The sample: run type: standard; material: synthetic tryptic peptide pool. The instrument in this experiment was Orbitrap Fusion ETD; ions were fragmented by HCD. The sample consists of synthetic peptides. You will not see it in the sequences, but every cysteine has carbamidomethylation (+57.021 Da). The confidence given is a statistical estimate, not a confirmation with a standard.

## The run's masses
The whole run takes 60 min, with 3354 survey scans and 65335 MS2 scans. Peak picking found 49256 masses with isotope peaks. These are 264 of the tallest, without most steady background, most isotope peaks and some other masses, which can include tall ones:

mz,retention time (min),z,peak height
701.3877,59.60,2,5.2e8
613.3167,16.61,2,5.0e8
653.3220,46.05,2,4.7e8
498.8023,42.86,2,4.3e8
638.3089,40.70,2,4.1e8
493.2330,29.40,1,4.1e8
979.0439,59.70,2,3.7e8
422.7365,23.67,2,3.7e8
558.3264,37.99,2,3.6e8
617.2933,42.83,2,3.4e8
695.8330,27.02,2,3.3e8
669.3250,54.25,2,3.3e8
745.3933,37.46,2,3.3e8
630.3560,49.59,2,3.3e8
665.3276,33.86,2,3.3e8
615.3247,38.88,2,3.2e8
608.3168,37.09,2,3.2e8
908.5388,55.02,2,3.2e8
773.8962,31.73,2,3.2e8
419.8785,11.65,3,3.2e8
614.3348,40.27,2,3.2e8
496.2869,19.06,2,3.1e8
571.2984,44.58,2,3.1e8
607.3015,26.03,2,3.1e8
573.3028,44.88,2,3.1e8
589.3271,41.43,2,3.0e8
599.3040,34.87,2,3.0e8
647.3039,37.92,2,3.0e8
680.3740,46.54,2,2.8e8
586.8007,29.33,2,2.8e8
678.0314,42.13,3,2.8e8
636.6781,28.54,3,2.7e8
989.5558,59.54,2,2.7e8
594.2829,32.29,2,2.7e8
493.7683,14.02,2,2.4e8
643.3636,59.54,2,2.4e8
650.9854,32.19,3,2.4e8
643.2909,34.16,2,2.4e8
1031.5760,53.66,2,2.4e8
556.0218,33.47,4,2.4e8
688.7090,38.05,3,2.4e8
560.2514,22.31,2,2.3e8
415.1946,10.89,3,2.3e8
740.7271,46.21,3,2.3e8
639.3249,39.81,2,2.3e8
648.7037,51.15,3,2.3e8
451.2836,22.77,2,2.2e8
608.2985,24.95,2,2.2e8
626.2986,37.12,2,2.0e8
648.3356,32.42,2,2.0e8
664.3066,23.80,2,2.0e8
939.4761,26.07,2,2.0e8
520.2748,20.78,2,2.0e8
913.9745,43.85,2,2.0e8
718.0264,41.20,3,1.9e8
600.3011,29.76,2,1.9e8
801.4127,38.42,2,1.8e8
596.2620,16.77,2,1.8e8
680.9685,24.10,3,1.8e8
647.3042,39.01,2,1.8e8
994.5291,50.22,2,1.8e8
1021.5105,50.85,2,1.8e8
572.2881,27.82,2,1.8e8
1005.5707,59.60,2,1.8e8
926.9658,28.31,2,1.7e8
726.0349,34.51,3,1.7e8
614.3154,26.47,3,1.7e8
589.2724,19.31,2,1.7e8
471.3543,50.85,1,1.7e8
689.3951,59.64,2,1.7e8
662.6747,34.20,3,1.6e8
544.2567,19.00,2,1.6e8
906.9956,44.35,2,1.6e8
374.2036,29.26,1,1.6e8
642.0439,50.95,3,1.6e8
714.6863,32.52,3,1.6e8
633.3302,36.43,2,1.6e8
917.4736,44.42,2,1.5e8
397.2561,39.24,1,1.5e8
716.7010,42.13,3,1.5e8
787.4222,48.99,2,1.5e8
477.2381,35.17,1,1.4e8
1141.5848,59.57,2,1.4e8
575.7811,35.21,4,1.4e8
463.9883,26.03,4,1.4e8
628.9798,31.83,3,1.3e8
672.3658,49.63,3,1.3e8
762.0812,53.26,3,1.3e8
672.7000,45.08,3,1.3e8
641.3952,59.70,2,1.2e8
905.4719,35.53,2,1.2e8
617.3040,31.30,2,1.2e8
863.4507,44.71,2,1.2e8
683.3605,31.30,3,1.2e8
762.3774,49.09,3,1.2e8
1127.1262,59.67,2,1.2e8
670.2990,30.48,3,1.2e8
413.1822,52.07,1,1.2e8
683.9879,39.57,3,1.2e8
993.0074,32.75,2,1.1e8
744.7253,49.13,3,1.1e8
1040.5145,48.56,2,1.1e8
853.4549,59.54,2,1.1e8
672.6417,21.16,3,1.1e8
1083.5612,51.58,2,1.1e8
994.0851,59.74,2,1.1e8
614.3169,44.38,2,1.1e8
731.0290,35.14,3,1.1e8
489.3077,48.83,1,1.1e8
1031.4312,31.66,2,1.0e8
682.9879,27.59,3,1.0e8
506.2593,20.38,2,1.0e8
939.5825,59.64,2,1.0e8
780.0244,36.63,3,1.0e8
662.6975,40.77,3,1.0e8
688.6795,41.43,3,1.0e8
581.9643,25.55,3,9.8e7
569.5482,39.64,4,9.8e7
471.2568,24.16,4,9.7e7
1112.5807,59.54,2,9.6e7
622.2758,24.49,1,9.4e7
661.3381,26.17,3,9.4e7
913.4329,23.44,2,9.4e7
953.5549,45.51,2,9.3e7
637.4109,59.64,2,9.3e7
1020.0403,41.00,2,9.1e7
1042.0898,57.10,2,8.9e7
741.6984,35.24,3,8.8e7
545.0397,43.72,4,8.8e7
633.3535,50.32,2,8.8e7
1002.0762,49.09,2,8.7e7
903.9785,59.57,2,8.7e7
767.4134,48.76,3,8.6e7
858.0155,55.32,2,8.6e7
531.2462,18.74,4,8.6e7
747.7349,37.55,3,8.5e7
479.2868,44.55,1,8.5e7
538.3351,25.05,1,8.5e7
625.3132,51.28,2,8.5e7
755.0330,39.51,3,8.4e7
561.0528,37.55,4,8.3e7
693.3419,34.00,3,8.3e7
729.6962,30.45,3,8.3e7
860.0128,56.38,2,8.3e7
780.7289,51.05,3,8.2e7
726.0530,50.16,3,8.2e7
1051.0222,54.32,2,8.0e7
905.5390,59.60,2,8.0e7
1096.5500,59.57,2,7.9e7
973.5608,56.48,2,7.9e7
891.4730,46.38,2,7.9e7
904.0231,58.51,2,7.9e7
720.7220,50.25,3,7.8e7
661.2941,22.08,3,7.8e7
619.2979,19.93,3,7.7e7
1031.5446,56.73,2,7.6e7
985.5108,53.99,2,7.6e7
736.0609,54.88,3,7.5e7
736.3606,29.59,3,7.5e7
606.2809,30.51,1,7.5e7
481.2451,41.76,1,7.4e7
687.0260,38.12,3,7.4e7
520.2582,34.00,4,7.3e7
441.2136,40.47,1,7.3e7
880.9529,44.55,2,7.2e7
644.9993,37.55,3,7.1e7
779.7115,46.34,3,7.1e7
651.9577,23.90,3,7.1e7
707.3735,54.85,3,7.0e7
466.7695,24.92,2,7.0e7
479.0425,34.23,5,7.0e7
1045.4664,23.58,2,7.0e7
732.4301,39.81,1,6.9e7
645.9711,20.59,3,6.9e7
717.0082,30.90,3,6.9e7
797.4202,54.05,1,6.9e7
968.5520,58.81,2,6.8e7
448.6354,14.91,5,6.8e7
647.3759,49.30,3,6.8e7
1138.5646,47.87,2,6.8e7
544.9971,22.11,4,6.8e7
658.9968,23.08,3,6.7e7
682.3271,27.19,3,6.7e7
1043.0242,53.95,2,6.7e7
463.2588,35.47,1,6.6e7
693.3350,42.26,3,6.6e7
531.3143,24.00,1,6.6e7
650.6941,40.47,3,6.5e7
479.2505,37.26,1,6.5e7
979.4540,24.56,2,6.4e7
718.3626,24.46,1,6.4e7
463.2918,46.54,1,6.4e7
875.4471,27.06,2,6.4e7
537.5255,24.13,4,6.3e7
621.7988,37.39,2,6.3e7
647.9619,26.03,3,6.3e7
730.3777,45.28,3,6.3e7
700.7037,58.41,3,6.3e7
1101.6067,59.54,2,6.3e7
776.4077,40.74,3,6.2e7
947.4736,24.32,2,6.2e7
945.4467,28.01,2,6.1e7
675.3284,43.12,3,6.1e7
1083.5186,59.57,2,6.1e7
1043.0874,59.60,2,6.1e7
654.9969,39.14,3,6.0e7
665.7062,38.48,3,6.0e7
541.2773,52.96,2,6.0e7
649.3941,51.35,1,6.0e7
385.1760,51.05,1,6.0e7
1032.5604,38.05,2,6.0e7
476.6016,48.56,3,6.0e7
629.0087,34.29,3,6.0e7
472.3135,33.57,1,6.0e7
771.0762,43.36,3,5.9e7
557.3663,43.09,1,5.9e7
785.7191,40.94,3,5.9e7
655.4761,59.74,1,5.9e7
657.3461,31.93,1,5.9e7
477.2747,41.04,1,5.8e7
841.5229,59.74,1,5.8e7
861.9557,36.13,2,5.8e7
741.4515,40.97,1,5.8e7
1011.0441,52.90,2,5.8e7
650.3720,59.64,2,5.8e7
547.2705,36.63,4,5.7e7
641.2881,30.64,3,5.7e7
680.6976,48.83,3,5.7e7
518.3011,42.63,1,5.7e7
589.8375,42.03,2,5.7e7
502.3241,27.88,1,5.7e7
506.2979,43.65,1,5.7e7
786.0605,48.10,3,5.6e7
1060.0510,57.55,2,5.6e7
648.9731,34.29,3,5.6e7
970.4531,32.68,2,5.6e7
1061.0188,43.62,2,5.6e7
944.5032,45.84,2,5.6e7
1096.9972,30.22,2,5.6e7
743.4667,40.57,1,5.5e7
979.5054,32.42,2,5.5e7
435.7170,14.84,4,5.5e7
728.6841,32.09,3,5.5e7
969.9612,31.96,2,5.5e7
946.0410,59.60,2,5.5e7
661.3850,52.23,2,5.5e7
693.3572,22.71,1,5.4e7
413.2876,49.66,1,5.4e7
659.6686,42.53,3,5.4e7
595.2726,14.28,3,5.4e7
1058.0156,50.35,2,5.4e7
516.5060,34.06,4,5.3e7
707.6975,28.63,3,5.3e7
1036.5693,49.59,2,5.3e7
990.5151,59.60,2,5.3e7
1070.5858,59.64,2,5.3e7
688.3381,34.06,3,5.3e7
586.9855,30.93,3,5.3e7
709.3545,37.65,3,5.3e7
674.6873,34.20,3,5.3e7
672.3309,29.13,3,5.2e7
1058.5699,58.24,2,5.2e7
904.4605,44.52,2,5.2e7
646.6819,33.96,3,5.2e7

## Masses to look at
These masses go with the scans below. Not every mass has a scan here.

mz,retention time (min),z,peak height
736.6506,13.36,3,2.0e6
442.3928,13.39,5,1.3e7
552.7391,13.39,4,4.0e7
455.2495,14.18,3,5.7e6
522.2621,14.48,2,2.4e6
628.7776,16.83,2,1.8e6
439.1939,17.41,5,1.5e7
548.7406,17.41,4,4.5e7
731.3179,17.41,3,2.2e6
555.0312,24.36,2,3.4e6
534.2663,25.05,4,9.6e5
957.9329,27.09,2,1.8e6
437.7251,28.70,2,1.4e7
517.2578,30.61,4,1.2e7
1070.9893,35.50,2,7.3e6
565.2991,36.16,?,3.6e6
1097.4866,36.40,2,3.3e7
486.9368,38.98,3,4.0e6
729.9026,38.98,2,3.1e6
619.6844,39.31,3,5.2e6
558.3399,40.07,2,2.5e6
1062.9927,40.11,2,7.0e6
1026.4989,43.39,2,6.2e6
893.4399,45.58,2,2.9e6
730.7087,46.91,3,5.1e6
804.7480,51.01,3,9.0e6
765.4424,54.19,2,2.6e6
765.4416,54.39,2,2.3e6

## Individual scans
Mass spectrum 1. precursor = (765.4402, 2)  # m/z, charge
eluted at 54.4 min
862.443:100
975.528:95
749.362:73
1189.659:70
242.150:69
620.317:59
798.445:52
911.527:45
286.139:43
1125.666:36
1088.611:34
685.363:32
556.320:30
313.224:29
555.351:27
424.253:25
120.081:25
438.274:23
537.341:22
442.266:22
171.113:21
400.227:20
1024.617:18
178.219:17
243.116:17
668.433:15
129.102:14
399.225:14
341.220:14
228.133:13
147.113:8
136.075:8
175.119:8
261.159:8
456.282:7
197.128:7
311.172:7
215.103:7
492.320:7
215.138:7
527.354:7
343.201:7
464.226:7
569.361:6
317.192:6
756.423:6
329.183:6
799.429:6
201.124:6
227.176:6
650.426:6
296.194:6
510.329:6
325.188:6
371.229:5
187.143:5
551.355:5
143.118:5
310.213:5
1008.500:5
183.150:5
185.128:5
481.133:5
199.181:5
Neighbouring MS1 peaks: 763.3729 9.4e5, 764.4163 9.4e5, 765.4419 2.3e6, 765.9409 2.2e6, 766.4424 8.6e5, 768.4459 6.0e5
Sequence: LGAVTLLLEGVM[Oxidation]AAR
Match probability: 0.99
Peak assignments: a2 143.118, b2 171.113, y1 175.119, int(TL-CO) 187.143, int(TL-H2O) 197.128, int(LL-CO) 199.181, int(VT) 201.124, int(TL) 215.138, int(LL) 227.176, int(GAV) 228.133, b3 242.150, int(EGV) 286.139, a4 313.224, y3 317.192, int(GAVT) 329.183, b4 341.220, int(LEGV) 399.225, y4-CH4SO 400.227, b5-H2O 424.253, b5 442.266, y4 464.226, a6 527.354, b6-H2O 537.341, b6 555.351, y6-CH4SO 556.320, y6 620.317, b7-H2O 650.426, b7 668.433, y7-CH4SO 685.363, y7 749.362, y8-CH4SO 798.445, y8 862.443, y9-CH4SO 911.527, y9 975.528, y10-CH4SO 1024.617, y10 1088.611, y11-CH4SO 1125.666, y11 1189.659

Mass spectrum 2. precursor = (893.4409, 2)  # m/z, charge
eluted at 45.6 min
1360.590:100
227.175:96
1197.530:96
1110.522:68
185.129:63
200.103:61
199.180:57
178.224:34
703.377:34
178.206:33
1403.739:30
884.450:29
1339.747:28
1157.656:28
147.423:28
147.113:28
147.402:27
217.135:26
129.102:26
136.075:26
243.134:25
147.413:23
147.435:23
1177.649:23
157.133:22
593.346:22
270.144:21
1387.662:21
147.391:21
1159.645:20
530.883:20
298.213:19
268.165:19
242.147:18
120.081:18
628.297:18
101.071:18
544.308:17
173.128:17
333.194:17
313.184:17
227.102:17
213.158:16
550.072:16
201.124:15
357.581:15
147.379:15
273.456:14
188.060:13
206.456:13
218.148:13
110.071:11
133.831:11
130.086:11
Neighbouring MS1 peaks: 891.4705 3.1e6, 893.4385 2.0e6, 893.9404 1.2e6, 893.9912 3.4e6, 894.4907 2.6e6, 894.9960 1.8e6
Sequence: LAQLYSGDETDLFWK
Match probability: 0.99
Peak assignments: Q immonium 101.071, F immonium 120.081, y1-H2O 129.102, y1-NH3 130.086, Y immonium 136.075, y1 147.113, a2 157.133, b2 185.129, b3 313.184, y2 333.194, y4 593.346, prec-H2O++ 884.450, y9 1110.522, y10 1197.530, y11 1360.590

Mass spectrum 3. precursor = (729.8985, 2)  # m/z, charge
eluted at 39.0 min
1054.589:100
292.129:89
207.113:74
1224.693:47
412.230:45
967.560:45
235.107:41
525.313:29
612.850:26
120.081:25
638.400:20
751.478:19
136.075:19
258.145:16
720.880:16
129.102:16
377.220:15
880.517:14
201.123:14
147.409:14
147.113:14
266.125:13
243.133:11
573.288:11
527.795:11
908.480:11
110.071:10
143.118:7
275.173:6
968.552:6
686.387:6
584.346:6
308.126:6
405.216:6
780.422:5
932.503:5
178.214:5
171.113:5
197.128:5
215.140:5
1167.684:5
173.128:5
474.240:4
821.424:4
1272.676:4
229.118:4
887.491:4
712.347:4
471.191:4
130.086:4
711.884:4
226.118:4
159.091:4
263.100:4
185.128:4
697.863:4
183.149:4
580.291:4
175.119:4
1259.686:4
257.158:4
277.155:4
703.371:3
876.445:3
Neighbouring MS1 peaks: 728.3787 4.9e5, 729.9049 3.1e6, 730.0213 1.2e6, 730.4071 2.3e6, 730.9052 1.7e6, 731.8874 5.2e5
Sequence: SFGLSSELLLHQK
Match probability: 0.99
Peak assignments: H immonium 110.071, F immonium 120.081, y1-H2O 129.102, y1-NH3 130.086, int(GL-CO) 143.118, y1 147.113, int(GL) 171.113, int(LS-CO) 173.128, int(LS) 201.123, a2 207.113, int(EL-CO) 215.140, b2 235.107, int(EL) 243.133, y2-H2O 257.158, y2-NH3 258.145, int(HQ) 266.125, y2 275.173, b3 292.129, a4 377.220, b4 405.216, y3 412.230, b5-H2O 474.240, y4 525.313, y9++ 527.795, y10++ 584.346, y11++ 612.850, y5 638.400, y12++ 686.387, prec-H2O++ 720.880, y6 751.478, y7 880.517, y8 967.560, y8 isotope 968.552, y9 1054.589, y10 1167.684, y11 1224.693

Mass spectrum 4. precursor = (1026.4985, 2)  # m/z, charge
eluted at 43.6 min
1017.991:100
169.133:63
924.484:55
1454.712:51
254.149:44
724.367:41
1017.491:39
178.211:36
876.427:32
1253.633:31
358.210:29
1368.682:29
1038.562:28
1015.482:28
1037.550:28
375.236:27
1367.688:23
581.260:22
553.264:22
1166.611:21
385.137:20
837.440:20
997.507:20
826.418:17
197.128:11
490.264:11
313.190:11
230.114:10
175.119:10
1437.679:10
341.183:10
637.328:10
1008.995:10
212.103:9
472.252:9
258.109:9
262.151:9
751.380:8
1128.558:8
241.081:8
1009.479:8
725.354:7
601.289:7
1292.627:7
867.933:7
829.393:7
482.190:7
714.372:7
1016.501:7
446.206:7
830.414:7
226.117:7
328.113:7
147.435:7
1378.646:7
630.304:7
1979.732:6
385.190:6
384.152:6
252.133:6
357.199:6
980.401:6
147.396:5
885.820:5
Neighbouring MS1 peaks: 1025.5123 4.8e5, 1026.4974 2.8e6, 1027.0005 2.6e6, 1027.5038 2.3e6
Sequence: QESGPVSNSEISLSFDLSR
Match probability: 0.99
Peak assignments: int(PV-CO) 169.133, y1 175.119, int(PV) 197.128, a2 230.114, b2-NH3 241.081, int(GPV) 254.149, b2 258.109, y2 262.151, b3-NH3 328.113, int(SGPV) 341.183, y3-NH3 358.210, y3 375.236, b4-H2O 384.152, b4-NH3 385.137, y4-H2O 472.252, b5-NH3 482.190, y4 490.264, b6-NH3 581.260, y5 637.328, y6 724.367, y7 837.440, y8 924.484, prec-H2O++ 1017.491, prec-NH3++ 1017.991, y9 1037.550, y9 isotope 1038.562, y10 1166.611, y11 1253.633, y12 1367.688, y12 isotope 1368.682, y13-NH3 1437.679, y13 1454.712

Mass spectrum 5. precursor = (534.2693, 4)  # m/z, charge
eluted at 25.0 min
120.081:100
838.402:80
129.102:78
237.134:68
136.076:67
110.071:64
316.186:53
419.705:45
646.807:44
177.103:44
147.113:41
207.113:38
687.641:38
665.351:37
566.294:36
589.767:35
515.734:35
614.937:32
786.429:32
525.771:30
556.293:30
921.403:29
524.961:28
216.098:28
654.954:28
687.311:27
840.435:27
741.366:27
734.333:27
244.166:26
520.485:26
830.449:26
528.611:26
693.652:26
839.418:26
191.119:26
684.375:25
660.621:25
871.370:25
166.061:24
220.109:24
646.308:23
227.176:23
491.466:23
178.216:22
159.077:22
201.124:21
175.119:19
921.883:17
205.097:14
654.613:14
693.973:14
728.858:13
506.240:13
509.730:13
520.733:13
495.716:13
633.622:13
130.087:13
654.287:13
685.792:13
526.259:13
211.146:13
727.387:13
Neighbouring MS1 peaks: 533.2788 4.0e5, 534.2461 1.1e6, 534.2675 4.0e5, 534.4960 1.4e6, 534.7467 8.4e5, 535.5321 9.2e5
Sequence: unassigned

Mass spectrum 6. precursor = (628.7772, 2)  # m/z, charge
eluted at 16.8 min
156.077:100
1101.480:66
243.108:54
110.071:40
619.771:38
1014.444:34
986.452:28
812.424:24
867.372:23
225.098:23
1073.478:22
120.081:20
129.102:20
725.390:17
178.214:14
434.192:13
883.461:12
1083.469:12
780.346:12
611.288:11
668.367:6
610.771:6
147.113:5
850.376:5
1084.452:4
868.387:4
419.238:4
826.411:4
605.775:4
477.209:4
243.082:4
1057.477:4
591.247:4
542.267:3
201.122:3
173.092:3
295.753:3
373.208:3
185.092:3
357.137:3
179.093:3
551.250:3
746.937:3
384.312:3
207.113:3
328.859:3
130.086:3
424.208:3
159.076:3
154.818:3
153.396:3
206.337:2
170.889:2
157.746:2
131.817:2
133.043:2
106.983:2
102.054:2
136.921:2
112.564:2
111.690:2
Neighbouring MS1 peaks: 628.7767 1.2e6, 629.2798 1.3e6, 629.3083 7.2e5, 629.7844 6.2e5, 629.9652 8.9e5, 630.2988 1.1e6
Sequence: RYVCSNSFSH
Match probability: 0.99
Peak assignments: H immonium 110.071, F immonium 120.081, C(cam) immonium 133.043, y1 156.077, y2-H2O 225.098, y2 243.108, b3 419.238, b7++ 434.192, y4 477.209, b9++ 551.250, y5 591.247, prec-H2O++ 619.771, b6 780.346, b7 867.372, b7 isotope 868.387, a8 986.452, b8 1014.444, a9 1073.478, b9-H2O 1083.469, b9-NH3 1084.452, b9 1101.480

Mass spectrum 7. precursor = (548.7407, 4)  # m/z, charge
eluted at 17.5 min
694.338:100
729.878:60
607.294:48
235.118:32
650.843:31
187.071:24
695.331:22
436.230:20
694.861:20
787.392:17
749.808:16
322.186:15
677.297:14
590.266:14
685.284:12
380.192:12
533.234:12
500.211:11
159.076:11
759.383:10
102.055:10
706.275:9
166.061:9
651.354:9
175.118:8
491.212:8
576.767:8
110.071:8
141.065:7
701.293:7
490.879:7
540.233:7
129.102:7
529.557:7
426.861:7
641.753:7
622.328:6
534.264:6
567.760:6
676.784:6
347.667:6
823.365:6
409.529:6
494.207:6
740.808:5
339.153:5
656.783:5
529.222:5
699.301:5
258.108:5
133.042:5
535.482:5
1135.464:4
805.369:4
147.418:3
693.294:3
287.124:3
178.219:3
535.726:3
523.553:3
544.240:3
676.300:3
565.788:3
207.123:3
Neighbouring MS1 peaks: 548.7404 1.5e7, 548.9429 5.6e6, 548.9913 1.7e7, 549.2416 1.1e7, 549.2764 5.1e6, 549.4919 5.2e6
Sequence: PHGVSMKHYDCGESGNNFR
Match probability: 0.99
Peak assignments: E immonium 102.055, H immonium 110.071, C(cam) immonium 133.042, int(GE-CO) 159.076, y1 175.118, int(GE) 187.071, a2 207.123, b2 235.118, y2 322.186, y6-NH3++ 339.153, y6++ 347.667, y3 436.230, b13+++ 500.211, b14+++ 529.222, b14+++ isotope 529.557, prec-H2O++++ 544.240, b10-H2O++ 567.760, b10++ 576.767, y5-NH3 590.266, y5 607.294, b11++ 656.783, b12-NH3++ 676.784, y6-NH3 677.297, b12++ 685.284, b13-H2O++ 740.808, b13++ 749.808, y7-H2O 805.369, y7 823.365

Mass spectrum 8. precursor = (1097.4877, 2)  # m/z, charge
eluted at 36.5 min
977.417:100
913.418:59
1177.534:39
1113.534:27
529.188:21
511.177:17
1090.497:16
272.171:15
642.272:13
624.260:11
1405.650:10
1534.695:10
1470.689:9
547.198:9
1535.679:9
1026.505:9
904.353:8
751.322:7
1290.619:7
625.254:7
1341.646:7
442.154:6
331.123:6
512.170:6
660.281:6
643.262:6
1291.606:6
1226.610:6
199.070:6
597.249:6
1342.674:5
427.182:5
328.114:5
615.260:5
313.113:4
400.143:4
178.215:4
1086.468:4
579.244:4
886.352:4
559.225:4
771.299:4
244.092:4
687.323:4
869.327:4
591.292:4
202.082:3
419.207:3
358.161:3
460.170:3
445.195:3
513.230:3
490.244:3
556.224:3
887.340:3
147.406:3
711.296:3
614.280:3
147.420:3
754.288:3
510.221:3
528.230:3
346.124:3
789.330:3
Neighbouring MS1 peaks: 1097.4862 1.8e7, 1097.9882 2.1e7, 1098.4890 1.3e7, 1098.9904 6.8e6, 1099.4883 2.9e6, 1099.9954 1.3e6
Sequence: ESENSIEDISLPECTAM[Oxidation]PR
Match probability: 0.99
Peak assignments: b2-H2O 199.070, int(NS) 202.082, int(EN) 244.092, y2 272.171, int(SEN-H2O) 313.113, b3-H2O 328.114, int(SEN) 331.123, b3 346.124, int(IED) 358.161, y3 419.207, b4-H2O 442.154, int(SIED) 445.195, b4 460.170, y4 490.244, b5-H2O 529.188, b5 547.198, int(PECTA) 559.225, y5 591.292, b6-H2O 642.272, b6-NH3 643.262, b6 660.281, y6-CH4SO 687.323, y6 751.322, b7 789.330, b8 904.353, y8-CH4SO 913.418, y8 977.417, y9-CH4SO 1026.505, b10-H2O 1086.468, y9 1090.497, y10-CH4SO 1113.534, y10 1177.534, y11-CH4SO 1226.610, y11 1290.619, y11 isotope 1291.606, y12-CH4SO 1341.646, y12 1405.650, y13-CH4SO 1470.689, y13 1534.695, y13 isotope 1535.679

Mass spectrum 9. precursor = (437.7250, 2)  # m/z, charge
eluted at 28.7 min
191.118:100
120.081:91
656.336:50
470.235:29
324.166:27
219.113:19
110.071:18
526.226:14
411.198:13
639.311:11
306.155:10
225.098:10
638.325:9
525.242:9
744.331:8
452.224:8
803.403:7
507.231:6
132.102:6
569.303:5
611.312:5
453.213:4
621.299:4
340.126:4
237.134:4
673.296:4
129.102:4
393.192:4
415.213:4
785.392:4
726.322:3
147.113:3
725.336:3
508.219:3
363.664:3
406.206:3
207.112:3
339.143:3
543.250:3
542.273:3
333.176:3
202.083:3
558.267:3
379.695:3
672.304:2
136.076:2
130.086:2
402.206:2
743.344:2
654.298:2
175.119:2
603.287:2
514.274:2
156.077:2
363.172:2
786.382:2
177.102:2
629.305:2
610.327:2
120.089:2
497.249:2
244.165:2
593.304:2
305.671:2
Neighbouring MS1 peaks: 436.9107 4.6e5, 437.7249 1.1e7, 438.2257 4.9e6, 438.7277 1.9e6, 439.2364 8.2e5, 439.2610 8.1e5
Sequence: AFSVHSNL
Match probability: 0.99
Peak assignments: H immonium 110.071, F immonium 120.081, y1 132.102, a2 191.118, int(SN) 202.083, b2 219.113, int(HS) 225.098, int(VH) 237.134, int(SVH-H2O) 306.155, int(SVH) 324.166, y3 333.176, int(HSN) 339.143, b7-H2O++ 363.172, b7-NH3++ 363.664, y7++ 402.206, int(SVHS) 411.198, y4-H2O 452.224, y4-NH3 453.213, y4 470.235, a5 514.274, b5 542.273, y5 569.303, b6 629.305, y6-H2O 638.325, y6-NH3 639.311, y6 656.336, b7-H2O 725.336, b7-NH3 726.322, b7 743.344, y7-H2O 785.392, y7-NH3 786.382, y7 803.403

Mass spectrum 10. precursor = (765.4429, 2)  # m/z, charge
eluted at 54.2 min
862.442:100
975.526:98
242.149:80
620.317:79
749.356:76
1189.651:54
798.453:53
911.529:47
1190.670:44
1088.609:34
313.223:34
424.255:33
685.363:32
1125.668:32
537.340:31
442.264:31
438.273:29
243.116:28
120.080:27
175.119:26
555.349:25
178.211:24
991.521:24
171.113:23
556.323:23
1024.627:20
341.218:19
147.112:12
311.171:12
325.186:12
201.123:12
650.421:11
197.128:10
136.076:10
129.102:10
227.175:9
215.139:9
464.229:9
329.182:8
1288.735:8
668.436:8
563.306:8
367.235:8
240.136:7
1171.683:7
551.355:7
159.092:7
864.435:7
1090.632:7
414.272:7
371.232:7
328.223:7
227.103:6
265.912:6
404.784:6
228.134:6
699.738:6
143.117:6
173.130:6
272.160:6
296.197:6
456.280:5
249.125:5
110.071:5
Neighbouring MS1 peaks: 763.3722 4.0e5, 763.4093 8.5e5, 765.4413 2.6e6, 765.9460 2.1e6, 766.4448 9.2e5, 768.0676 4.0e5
The same precursor as scan 1 and at about the same time. The peaks in common include scan 1's y1, y4, y6, y7, y8, y9, y10 and y11.
Sequence: LGAVTLLLEGVM[Oxidation]AAR
Match probability: 0.99
Peak assignments: a2 143.117, b2 171.113, int(VT-CO) 173.130, y1 175.119, int(TL-H2O) 197.128, int(VT) 201.123, int(TL) 215.139, int(LL) 227.175, int(GAV) 228.134, b3 242.149, int(AVT) 272.160, a4 313.223, int(TLL) 328.223, int(GAVT) 329.182, b4 341.218, a5 414.272, b5-H2O 424.255, b5 442.264, y4 464.229, b6-H2O 537.340, b6 555.349, y6-CH4SO 556.323, y6 620.317, b7-H2O 650.421, b7 668.436, y7-CH4SO 685.363, y7 749.356, y8-CH4SO 798.453, y8 862.442, y9-CH4SO 911.529, y9 975.526, y10 1088.609, y11-CH4SO 1125.668, y11 1189.651, y11 isotope 1190.670, y12 1288.735

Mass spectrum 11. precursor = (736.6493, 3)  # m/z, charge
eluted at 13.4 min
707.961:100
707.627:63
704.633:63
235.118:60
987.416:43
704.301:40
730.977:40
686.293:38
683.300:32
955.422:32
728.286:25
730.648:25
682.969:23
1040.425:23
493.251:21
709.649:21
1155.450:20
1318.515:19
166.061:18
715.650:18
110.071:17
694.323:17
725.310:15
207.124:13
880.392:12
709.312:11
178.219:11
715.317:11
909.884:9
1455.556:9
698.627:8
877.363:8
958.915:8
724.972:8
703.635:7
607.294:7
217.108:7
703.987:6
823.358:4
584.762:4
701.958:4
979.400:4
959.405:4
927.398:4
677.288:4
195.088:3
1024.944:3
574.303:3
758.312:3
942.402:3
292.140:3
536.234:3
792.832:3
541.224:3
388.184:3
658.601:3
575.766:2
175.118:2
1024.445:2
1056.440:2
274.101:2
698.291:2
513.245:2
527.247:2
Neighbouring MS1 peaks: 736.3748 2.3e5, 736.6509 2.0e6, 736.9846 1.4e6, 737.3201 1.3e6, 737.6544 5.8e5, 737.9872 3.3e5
Relative to scan 7, the neutral mass is about 15.99 Da heavier. Shared peaks include scan 7's b2, y1, y5 and y7. Moved by the same mass, divided by the ion's charge: that scan's b10++ to 584.762.
Sequence: PHGVSM[Oxidation]KHYDCGESGNNFR
Match probability: 0.98
Peak assignments: H immonium 110.071, y1 175.118, a2 207.124, b2-H2O 217.108, b2 235.118, int(GES) 274.101, b3 292.140, b9++ 527.247, b10-H2O++ 575.766, b10++ 584.762, y5 607.294, y17+++ 658.601, y6-NH3 677.288, y6 694.323, y18+++ 704.301, y18+++ isotope 704.633, prec-CH4SO+++ 715.317, prec-CH4SO+++ isotope 715.650, y12++ 728.286, prec-H2O+++ 730.648, prec-NH3+++ 730.977, y7 823.358, y8 880.392, y17-CH4SO++ 955.422, y16++ 958.915, y16++ isotope 959.405, y17++ 987.416, y9 1040.425, y10 1155.450, y11 1318.515, y12 1455.556

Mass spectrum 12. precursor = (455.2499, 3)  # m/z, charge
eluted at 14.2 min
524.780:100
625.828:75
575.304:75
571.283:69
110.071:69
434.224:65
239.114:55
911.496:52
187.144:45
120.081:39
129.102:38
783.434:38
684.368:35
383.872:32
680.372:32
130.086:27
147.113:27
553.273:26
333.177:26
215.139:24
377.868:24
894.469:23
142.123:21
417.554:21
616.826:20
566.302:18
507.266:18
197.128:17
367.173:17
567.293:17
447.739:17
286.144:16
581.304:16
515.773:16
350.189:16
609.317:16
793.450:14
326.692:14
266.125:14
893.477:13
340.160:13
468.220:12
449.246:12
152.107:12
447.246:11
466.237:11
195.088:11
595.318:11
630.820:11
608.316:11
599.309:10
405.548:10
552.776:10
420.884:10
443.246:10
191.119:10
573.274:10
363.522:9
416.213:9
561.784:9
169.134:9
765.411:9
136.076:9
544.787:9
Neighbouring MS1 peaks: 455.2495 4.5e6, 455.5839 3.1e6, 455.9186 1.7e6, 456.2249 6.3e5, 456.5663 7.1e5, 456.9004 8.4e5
Sequence: LTTHQVIHTGEK
Match probability: 0.99
Peak assignments: H immonium 110.071, y1-H2O 129.102, y1-NH3 130.086, y1 147.113, a2 187.144, b2-H2O 197.128, b2 215.139, int(TH) 239.114, int(HQ) 266.125, y5++ 286.144, y3 333.177, int(TTH) 340.160, y9+++ 350.189, int(THQ) 367.173, y10+++ 383.872, y4-H2O 416.213, y11+++ 417.554, y4 434.224, y8-H2O++ 447.246, y8-NH3++ 447.739, prec-H2O+++ 449.246, int(THQV) 466.237, int(TTHQ) 468.220, y9-H2O++ 515.773, y9++ 524.780, y5-H2O 553.273, y10-H2O++ 566.302, y5 571.283, y10++ 575.304, b5 581.304, b11++ 609.317, y11-H2O++ 616.826, y11++ 625.828, b6 680.372, y6 684.368, y7 783.434, b7 793.450, y8-H2O 893.477, y8-NH3 894.469, y8 911.496

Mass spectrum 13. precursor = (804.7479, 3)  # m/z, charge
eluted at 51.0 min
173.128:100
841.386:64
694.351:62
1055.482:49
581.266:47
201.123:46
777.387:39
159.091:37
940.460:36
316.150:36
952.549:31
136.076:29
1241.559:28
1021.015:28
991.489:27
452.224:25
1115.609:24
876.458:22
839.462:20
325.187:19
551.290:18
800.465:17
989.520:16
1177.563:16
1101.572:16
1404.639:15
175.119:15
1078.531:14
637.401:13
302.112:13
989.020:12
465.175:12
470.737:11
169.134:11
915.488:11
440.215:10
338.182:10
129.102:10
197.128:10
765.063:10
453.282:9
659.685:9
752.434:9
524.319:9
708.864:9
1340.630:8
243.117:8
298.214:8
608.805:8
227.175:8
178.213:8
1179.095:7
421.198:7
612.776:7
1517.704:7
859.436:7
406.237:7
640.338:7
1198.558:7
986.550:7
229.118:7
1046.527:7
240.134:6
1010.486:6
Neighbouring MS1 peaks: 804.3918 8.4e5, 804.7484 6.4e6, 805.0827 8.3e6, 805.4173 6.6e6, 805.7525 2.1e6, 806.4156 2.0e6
Sequence: unidentified

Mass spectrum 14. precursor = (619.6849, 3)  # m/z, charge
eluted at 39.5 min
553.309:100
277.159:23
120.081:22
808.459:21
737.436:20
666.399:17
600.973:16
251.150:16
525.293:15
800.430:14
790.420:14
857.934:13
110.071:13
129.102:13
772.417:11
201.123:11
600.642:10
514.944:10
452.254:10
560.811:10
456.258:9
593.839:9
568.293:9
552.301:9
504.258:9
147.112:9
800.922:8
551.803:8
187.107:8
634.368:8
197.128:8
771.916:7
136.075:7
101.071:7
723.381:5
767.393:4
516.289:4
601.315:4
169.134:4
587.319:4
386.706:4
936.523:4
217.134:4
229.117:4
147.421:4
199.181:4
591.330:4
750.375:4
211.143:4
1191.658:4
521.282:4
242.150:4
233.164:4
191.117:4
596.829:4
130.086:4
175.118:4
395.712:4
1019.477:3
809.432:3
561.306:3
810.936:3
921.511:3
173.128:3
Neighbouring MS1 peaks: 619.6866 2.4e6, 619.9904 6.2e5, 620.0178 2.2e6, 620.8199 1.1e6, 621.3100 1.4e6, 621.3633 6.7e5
Sequence: QHLAALSSLQAALPPSPR
Match probability: 0.99
Peak assignments: a1 101.071, H immonium 110.071, int(LS-CO) 173.128, y1 175.118, int(LS) 201.123, int(LP) 211.143, int(LQ) 242.150, int(HL) 251.150, y5++ 277.159, b8-H2O++ 395.712, b9-H2O++ 452.254, y4 456.258, b5-NH3 504.258, b10-H2O++ 516.289, b5 521.282, b10++ 525.293, b11-H2O++ 551.803, b11-NH3++ 552.301, y5 553.309, b11++ 560.811, b11++ isotope 561.306, b12-H2O++ 587.319, b6 634.368, y6 666.399, y7 737.436, b8-H2O 790.420, b9 921.511, y9 936.523, b12 1191.658

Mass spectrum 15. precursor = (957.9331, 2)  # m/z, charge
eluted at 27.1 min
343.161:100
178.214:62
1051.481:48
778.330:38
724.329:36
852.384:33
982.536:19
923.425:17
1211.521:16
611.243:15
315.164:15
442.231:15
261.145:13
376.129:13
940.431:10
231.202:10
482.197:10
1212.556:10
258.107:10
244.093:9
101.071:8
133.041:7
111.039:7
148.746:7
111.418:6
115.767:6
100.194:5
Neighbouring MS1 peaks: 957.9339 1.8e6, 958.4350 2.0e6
Sequence: SGEAHELQAQCSQEVLE
Match probability: 0.99
Peak assignments: Q immonium 101.071, C(cam) immonium 133.041, int(QE) 258.107, y2 261.145, int(QCS) 376.129, int(ELQA) 442.231, b5 482.197, b6 611.243, b7 724.329, b14++ 778.330, b8 852.384, b9 923.425, b10 1051.481, b11 1211.521

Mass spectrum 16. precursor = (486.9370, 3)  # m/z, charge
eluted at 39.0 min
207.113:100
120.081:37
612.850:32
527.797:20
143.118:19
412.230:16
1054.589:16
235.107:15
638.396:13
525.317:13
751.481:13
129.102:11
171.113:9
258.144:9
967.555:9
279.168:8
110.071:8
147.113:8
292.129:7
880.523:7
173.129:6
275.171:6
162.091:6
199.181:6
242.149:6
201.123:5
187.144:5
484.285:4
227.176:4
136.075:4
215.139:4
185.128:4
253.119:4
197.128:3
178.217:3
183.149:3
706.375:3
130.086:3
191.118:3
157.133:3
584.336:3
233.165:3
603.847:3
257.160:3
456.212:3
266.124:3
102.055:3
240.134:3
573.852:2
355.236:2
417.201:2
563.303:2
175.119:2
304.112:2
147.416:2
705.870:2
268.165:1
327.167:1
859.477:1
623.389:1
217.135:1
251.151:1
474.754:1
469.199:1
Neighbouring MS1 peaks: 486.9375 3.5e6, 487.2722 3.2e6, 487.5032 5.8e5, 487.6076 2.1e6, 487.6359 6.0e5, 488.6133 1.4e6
The same neutral mass as scan 3, at another charge and at about the same time. Recurring here: scan 3's y5, y6, y7, y8, y9, y9++, y10++ and y11++.
Sequence: SFGLSSELLLHQK
Match probability: 0.99
Peak assignments: E immonium 102.055, H immonium 110.071, F immonium 120.081, y1-H2O 129.102, y1-NH3 130.086, int(GL-CO) 143.118, y1 147.113, int(GL) 171.113, int(LS-CO) 173.129, int(LL-CO) 199.181, int(LS) 201.123, a2 207.113, int(LL) 227.176, b2 235.107, int(LH) 251.151, y2-H2O 257.160, y2-NH3 258.144, int(HQ) 266.124, y2 275.171, b3 292.129, int(SSE) 304.112, y3 412.230, int(LSSE) 417.201, y8++ 484.285, y4 525.317, y9++ 527.797, y10++ 584.336, y11-H2O++ 603.847, y11++ 612.850, y5 638.396, y6 751.481, y7 880.523, y8 967.555, y9 1054.589

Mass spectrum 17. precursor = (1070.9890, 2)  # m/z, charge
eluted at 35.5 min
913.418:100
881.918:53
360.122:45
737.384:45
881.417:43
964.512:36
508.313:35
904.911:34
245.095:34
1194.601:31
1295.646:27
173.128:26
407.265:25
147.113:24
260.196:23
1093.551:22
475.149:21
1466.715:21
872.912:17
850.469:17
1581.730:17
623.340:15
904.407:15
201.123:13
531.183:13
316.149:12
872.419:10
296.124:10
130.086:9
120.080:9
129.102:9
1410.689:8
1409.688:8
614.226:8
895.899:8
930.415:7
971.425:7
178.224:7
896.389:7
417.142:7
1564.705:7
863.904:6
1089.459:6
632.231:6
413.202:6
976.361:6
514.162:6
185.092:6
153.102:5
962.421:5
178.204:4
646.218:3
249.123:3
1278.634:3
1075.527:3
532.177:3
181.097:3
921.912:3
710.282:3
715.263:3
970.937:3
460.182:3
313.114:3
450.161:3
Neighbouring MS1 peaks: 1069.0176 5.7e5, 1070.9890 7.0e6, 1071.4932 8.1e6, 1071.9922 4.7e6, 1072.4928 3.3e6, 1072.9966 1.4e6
Sequence: SIDPM[Oxidation]DGNTTENINDTFIK
Match probability: 0.99
Peak assignments: F immonium 120.080, y1-H2O 129.102, y1-NH3 130.086, y1 147.113, a2 173.128, b2 201.123, int(PM[Oxidation]) 245.095, int(TF) 249.123, y2 260.196, b3 316.149, int(DPM[Oxidation]) 360.122, y3 407.265, b4 413.202, int(PM[Oxidation]DG) 417.142, int(DPM[Oxidation]D) 475.149, y4 508.313, int(PM[Oxidation]DGN) 531.183, int(PM[Oxidation]DGN) isotope 532.177, y5 623.340, int(PM[Oxidation]DGNT) 632.231, y6 737.384, y7 850.469, y16-CH4SO++ 881.417, y16-CH4SO++ isotope 881.918, y16-H2O++ 904.407, y16-NH3++ 904.911, y16++ 913.418, y17-NH3++ 962.421, y8 964.512, y17++ 970.937, y9 1093.551, y10 1194.601, y11-NH3 1278.634, y11 1295.646, y12 1409.688, y12 isotope 1410.689, y13 1466.715, y14-NH3 1564.705, y14 1581.730

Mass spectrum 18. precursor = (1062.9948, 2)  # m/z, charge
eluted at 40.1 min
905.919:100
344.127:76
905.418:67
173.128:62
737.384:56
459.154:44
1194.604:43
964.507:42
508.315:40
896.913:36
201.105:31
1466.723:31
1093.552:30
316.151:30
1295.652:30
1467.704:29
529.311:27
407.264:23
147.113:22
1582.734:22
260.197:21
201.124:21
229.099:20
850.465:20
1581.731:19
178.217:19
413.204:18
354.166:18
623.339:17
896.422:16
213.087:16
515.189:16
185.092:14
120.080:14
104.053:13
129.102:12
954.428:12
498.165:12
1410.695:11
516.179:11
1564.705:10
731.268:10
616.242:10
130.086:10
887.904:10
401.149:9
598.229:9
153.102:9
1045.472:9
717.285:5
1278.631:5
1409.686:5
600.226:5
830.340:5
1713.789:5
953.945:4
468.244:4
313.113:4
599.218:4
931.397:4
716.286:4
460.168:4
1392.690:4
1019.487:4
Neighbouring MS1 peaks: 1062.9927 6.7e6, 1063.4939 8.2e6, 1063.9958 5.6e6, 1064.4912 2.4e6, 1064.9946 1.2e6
Compared with scan 17, this peptide measures about 15.99 Da lighter. The peaks in common include scan 17's y7, y8, y9, y10, y11, y12, y13 and y14. Moved by the same mass, divided by the ion's charge: that scan's y16++ to 905.418.
Sequence: SIDPMDGNTTENINDTFIK
Match probability: 0.99
Peak assignments: M immonium 104.053, F immonium 120.080, y1-H2O 129.102, y1-NH3 130.086, y1 147.113, a2 173.128, int(DP-CO) 185.092, int(PM-CO) 201.105, b2 201.124, int(DP) 213.087, int(PM) 229.099, y2 260.197, b3 316.151, int(DPM) 344.127, int(PMDG) 401.149, y3 407.264, b4 413.204, int(DPMD) 459.154, y4 508.315, int(PMDGN) 515.189, int(PMDGNT) 616.242, y5 623.339, b7 716.286, y6 737.384, b8 830.340, y7 850.465, y16-H2O++ 896.422, y16-NH3++ 896.913, y16++ 905.418, y16++ isotope 905.919, b9 931.397, y17-H2O++ 953.945, y17-NH3++ 954.428, y8 964.507, y18++ 1019.487, y9 1093.552, y10 1194.604, y11-NH3 1278.631, y11 1295.652, y12-NH3 1392.690, y12 1409.686, y13 1466.723, y13 isotope 1467.704, y14-NH3 1564.705, y14 1581.731, y14 isotope 1582.734

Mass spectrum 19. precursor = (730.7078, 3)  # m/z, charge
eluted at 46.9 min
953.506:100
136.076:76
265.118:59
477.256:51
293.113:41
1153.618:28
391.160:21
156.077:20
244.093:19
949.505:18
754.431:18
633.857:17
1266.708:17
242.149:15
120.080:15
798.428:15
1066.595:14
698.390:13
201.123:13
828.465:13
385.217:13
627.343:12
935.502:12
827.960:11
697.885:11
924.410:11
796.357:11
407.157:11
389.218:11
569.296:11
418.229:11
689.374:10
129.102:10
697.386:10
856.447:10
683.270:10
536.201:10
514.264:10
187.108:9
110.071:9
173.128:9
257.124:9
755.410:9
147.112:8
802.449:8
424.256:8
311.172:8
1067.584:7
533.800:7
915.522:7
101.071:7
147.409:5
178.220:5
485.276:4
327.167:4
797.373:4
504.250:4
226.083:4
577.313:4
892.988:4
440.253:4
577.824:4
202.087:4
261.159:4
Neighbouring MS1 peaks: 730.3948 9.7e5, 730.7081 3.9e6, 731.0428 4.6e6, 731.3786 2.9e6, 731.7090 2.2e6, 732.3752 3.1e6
Sequence: YENEFLQLSLPTQLEKTH
Match probability: 0.99
Peak assignments: Q immonium 101.071, H immonium 110.071, F immonium 120.080, Y immonium 136.076, y1 156.077, int(LS-CO) 173.128, int(LS) 201.123, int(EN-H2O) 226.083, int(LQ) 242.149, int(EN) 244.093, y2 257.124, int(FL) 261.159, a2 265.118, b2 293.113, int(PTQ) 327.167, y3 385.217, int(FLQ) 389.218, int(NEF) 391.160, b3 407.157, int(LPTQ) 440.253, y8++ 477.256, int(NEFL) 504.250, y4 514.264, y9++ 533.800, b4 536.201, int(PTQLE) 569.296, y10++ 577.313, y10++ isotope 577.824, y5 627.343, y11++ 633.857, b5 683.270, y12-NH3++ 689.374, int(PTQLEK) 697.386, y12++ 697.885, y12++ isotope 698.390, y13++ 754.431, y6 755.410, b6 796.357, b6 isotope 797.373, y14++ 827.960, y14++ isotope 828.465, y7 856.447, b7 924.410, y8-H2O 935.502, y16++ 949.505, y8 953.506, y9 1066.595, y9 isotope 1067.584, y10 1153.618, y11 1266.708

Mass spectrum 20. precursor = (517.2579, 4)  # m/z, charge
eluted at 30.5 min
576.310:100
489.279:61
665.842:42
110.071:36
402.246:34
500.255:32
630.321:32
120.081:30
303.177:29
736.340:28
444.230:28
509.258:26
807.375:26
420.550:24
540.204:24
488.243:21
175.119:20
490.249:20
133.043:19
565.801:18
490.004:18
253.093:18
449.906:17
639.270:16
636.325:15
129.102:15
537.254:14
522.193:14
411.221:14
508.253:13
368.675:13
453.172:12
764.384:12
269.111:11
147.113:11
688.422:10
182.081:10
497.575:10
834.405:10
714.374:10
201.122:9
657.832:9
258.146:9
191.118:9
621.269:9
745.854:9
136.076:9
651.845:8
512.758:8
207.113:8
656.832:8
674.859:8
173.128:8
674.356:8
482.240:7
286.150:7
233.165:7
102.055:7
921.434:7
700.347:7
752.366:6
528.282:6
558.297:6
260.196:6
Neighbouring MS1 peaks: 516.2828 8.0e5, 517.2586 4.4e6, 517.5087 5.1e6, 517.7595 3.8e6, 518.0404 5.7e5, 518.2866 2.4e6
Sequence: HDAESVLKHLEACSSVQR
Match probability: 0.99
Peak assignments: E immonium 102.055, H immonium 110.071, C(cam) immonium 133.043, y1 175.119, b2 253.093, y2-NH3 286.150, y2 303.177, y6++ 368.675, y3 402.246, b11+++ 420.550, b12+++ 444.230, b4 453.172, y4 489.279, b13+++ 497.575, b9-H2O++ 500.255, b9++ 509.258, prec-H2O++++ 512.758, b5-H2O 522.193, b5 540.204, y5-H2O 558.297, b10++ 565.801, y5 576.310, b11++ 630.321, b6 639.270, b12-H2O++ 656.832, y11++ 657.832, b12++ 665.842, y12++ 714.374, y6 736.340, b13++ 745.854, y7 807.375

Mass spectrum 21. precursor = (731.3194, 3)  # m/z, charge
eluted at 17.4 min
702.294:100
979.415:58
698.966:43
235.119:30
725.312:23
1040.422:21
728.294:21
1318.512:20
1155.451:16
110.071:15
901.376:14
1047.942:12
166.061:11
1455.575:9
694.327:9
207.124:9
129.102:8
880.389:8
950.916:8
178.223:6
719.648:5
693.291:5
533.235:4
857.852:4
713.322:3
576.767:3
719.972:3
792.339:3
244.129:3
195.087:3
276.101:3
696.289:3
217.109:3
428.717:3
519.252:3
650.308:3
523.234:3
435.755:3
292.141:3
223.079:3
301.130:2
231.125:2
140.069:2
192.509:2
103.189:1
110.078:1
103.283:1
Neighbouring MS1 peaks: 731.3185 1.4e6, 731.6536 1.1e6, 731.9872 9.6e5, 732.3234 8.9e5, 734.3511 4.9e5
Relative to scan 11, this peptide measures about 15.99 Da lighter. The peaks in common include scan 11's b3, y6, y8, y9, y10, y11, y12 and y12++. Moved by the same mass, divided by the ion's charge: that scan's b9++ to 519.252, b10++ to 576.767, y16++ to 950.916, y17++ to 979.415, y18+++ to 698.966.
Sequence: PHGVSMKHYDCGESGNNFR
Match probability: 0.99
Peak assignments: H immonium 110.071, int(HG) 195.087, a2 207.124, b2-H2O 217.109, b2 235.119, int(GVS) 244.129, b3 292.141, int(HY) 301.130, b8-H2O++ 428.717, b9++ 519.252, b10++ 576.767, y6 694.327, y18+++ 698.966, prec-H2O+++ 725.312, y12++ 728.294, y13++ 792.339, y14++ 857.852, y8 880.389, y15++ 901.376, y16++ 950.916, y17++ 979.415, y9 1040.422, y18++ 1047.942, y10 1155.451, y11 1318.512, y12 1455.575

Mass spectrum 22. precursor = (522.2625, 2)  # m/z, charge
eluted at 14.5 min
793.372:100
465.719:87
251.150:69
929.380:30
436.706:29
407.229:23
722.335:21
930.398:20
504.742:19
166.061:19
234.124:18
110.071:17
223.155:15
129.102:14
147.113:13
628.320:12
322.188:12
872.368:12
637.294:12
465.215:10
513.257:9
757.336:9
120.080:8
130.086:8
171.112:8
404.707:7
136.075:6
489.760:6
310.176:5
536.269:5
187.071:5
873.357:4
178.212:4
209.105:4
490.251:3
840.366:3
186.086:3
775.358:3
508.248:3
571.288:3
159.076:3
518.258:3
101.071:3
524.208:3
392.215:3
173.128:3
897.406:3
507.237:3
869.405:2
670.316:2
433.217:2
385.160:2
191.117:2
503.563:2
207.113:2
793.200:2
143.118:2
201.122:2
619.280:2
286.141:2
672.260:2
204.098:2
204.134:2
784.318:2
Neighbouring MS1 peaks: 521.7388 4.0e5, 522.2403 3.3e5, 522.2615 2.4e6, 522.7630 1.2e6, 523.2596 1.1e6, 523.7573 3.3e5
Sequence: LHAGEEPYK
Match probability: 0.99
Peak assignments: H immonium 110.071, y1-H2O 129.102, y1-NH3 130.086, Y immonium 136.075, y1 147.113, int(GE-CO) 159.076, int(GE) 187.071, int(HA) 209.105, a2 223.155, b2 251.150, y2 310.176, b3 322.188, y3 407.229, y8++ 465.719, b5 508.248, prec-H2O++ 513.257, y4-H2O 518.258, y4 536.269, b6-H2O 619.280, b6 637.294, y6 722.335, y7-H2O 775.358, y7 793.372, a8 869.405, b8 897.406

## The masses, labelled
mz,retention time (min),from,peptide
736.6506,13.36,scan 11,PHGVSM[Oxidation]KHYDCGESGNNFR
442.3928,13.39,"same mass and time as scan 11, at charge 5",PHGVSM[Oxidation]KHYDCGESGNNFR
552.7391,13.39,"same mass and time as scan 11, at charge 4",PHGVSM[Oxidation]KHYDCGESGNNFR
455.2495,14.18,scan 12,LTTHQVIHTGEK
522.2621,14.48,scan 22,LHAGEEPYK
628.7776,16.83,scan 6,RYVCSNSFSH
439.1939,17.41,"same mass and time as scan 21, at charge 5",PHGVSMKHYDCGESGNNFR
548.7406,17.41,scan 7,PHGVSMKHYDCGESGNNFR
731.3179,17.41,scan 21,PHGVSMKHYDCGESGNNFR
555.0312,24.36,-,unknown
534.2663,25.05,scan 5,unknown
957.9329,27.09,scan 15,SGEAHELQAQCSQEVLE
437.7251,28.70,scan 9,AFSVHSNL
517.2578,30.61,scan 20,HDAESVLKHLEACSSVQR
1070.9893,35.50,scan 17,SIDPM[Oxidation]DGNTTENINDTFIK
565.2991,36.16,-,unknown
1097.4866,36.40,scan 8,ESENSIEDISLPECTAM[Oxidation]PR
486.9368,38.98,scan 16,SFGLSSELLLHQK
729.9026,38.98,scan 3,SFGLSSELLLHQK
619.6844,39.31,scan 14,QHLAALSSLQAALPPSPR
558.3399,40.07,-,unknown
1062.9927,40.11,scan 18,SIDPMDGNTTENINDTFIK
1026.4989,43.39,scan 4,QESGPVSNSEISLSFDLSR
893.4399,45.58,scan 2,LAQLYSGDETDLFWK
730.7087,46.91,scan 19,YENEFLQLSLPTQLEKTH
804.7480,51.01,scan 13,unknown
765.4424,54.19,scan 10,LGAVTLLLEGVM[Oxidation]AAR
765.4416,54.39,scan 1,LGAVTLLLEGVM[Oxidation]AAR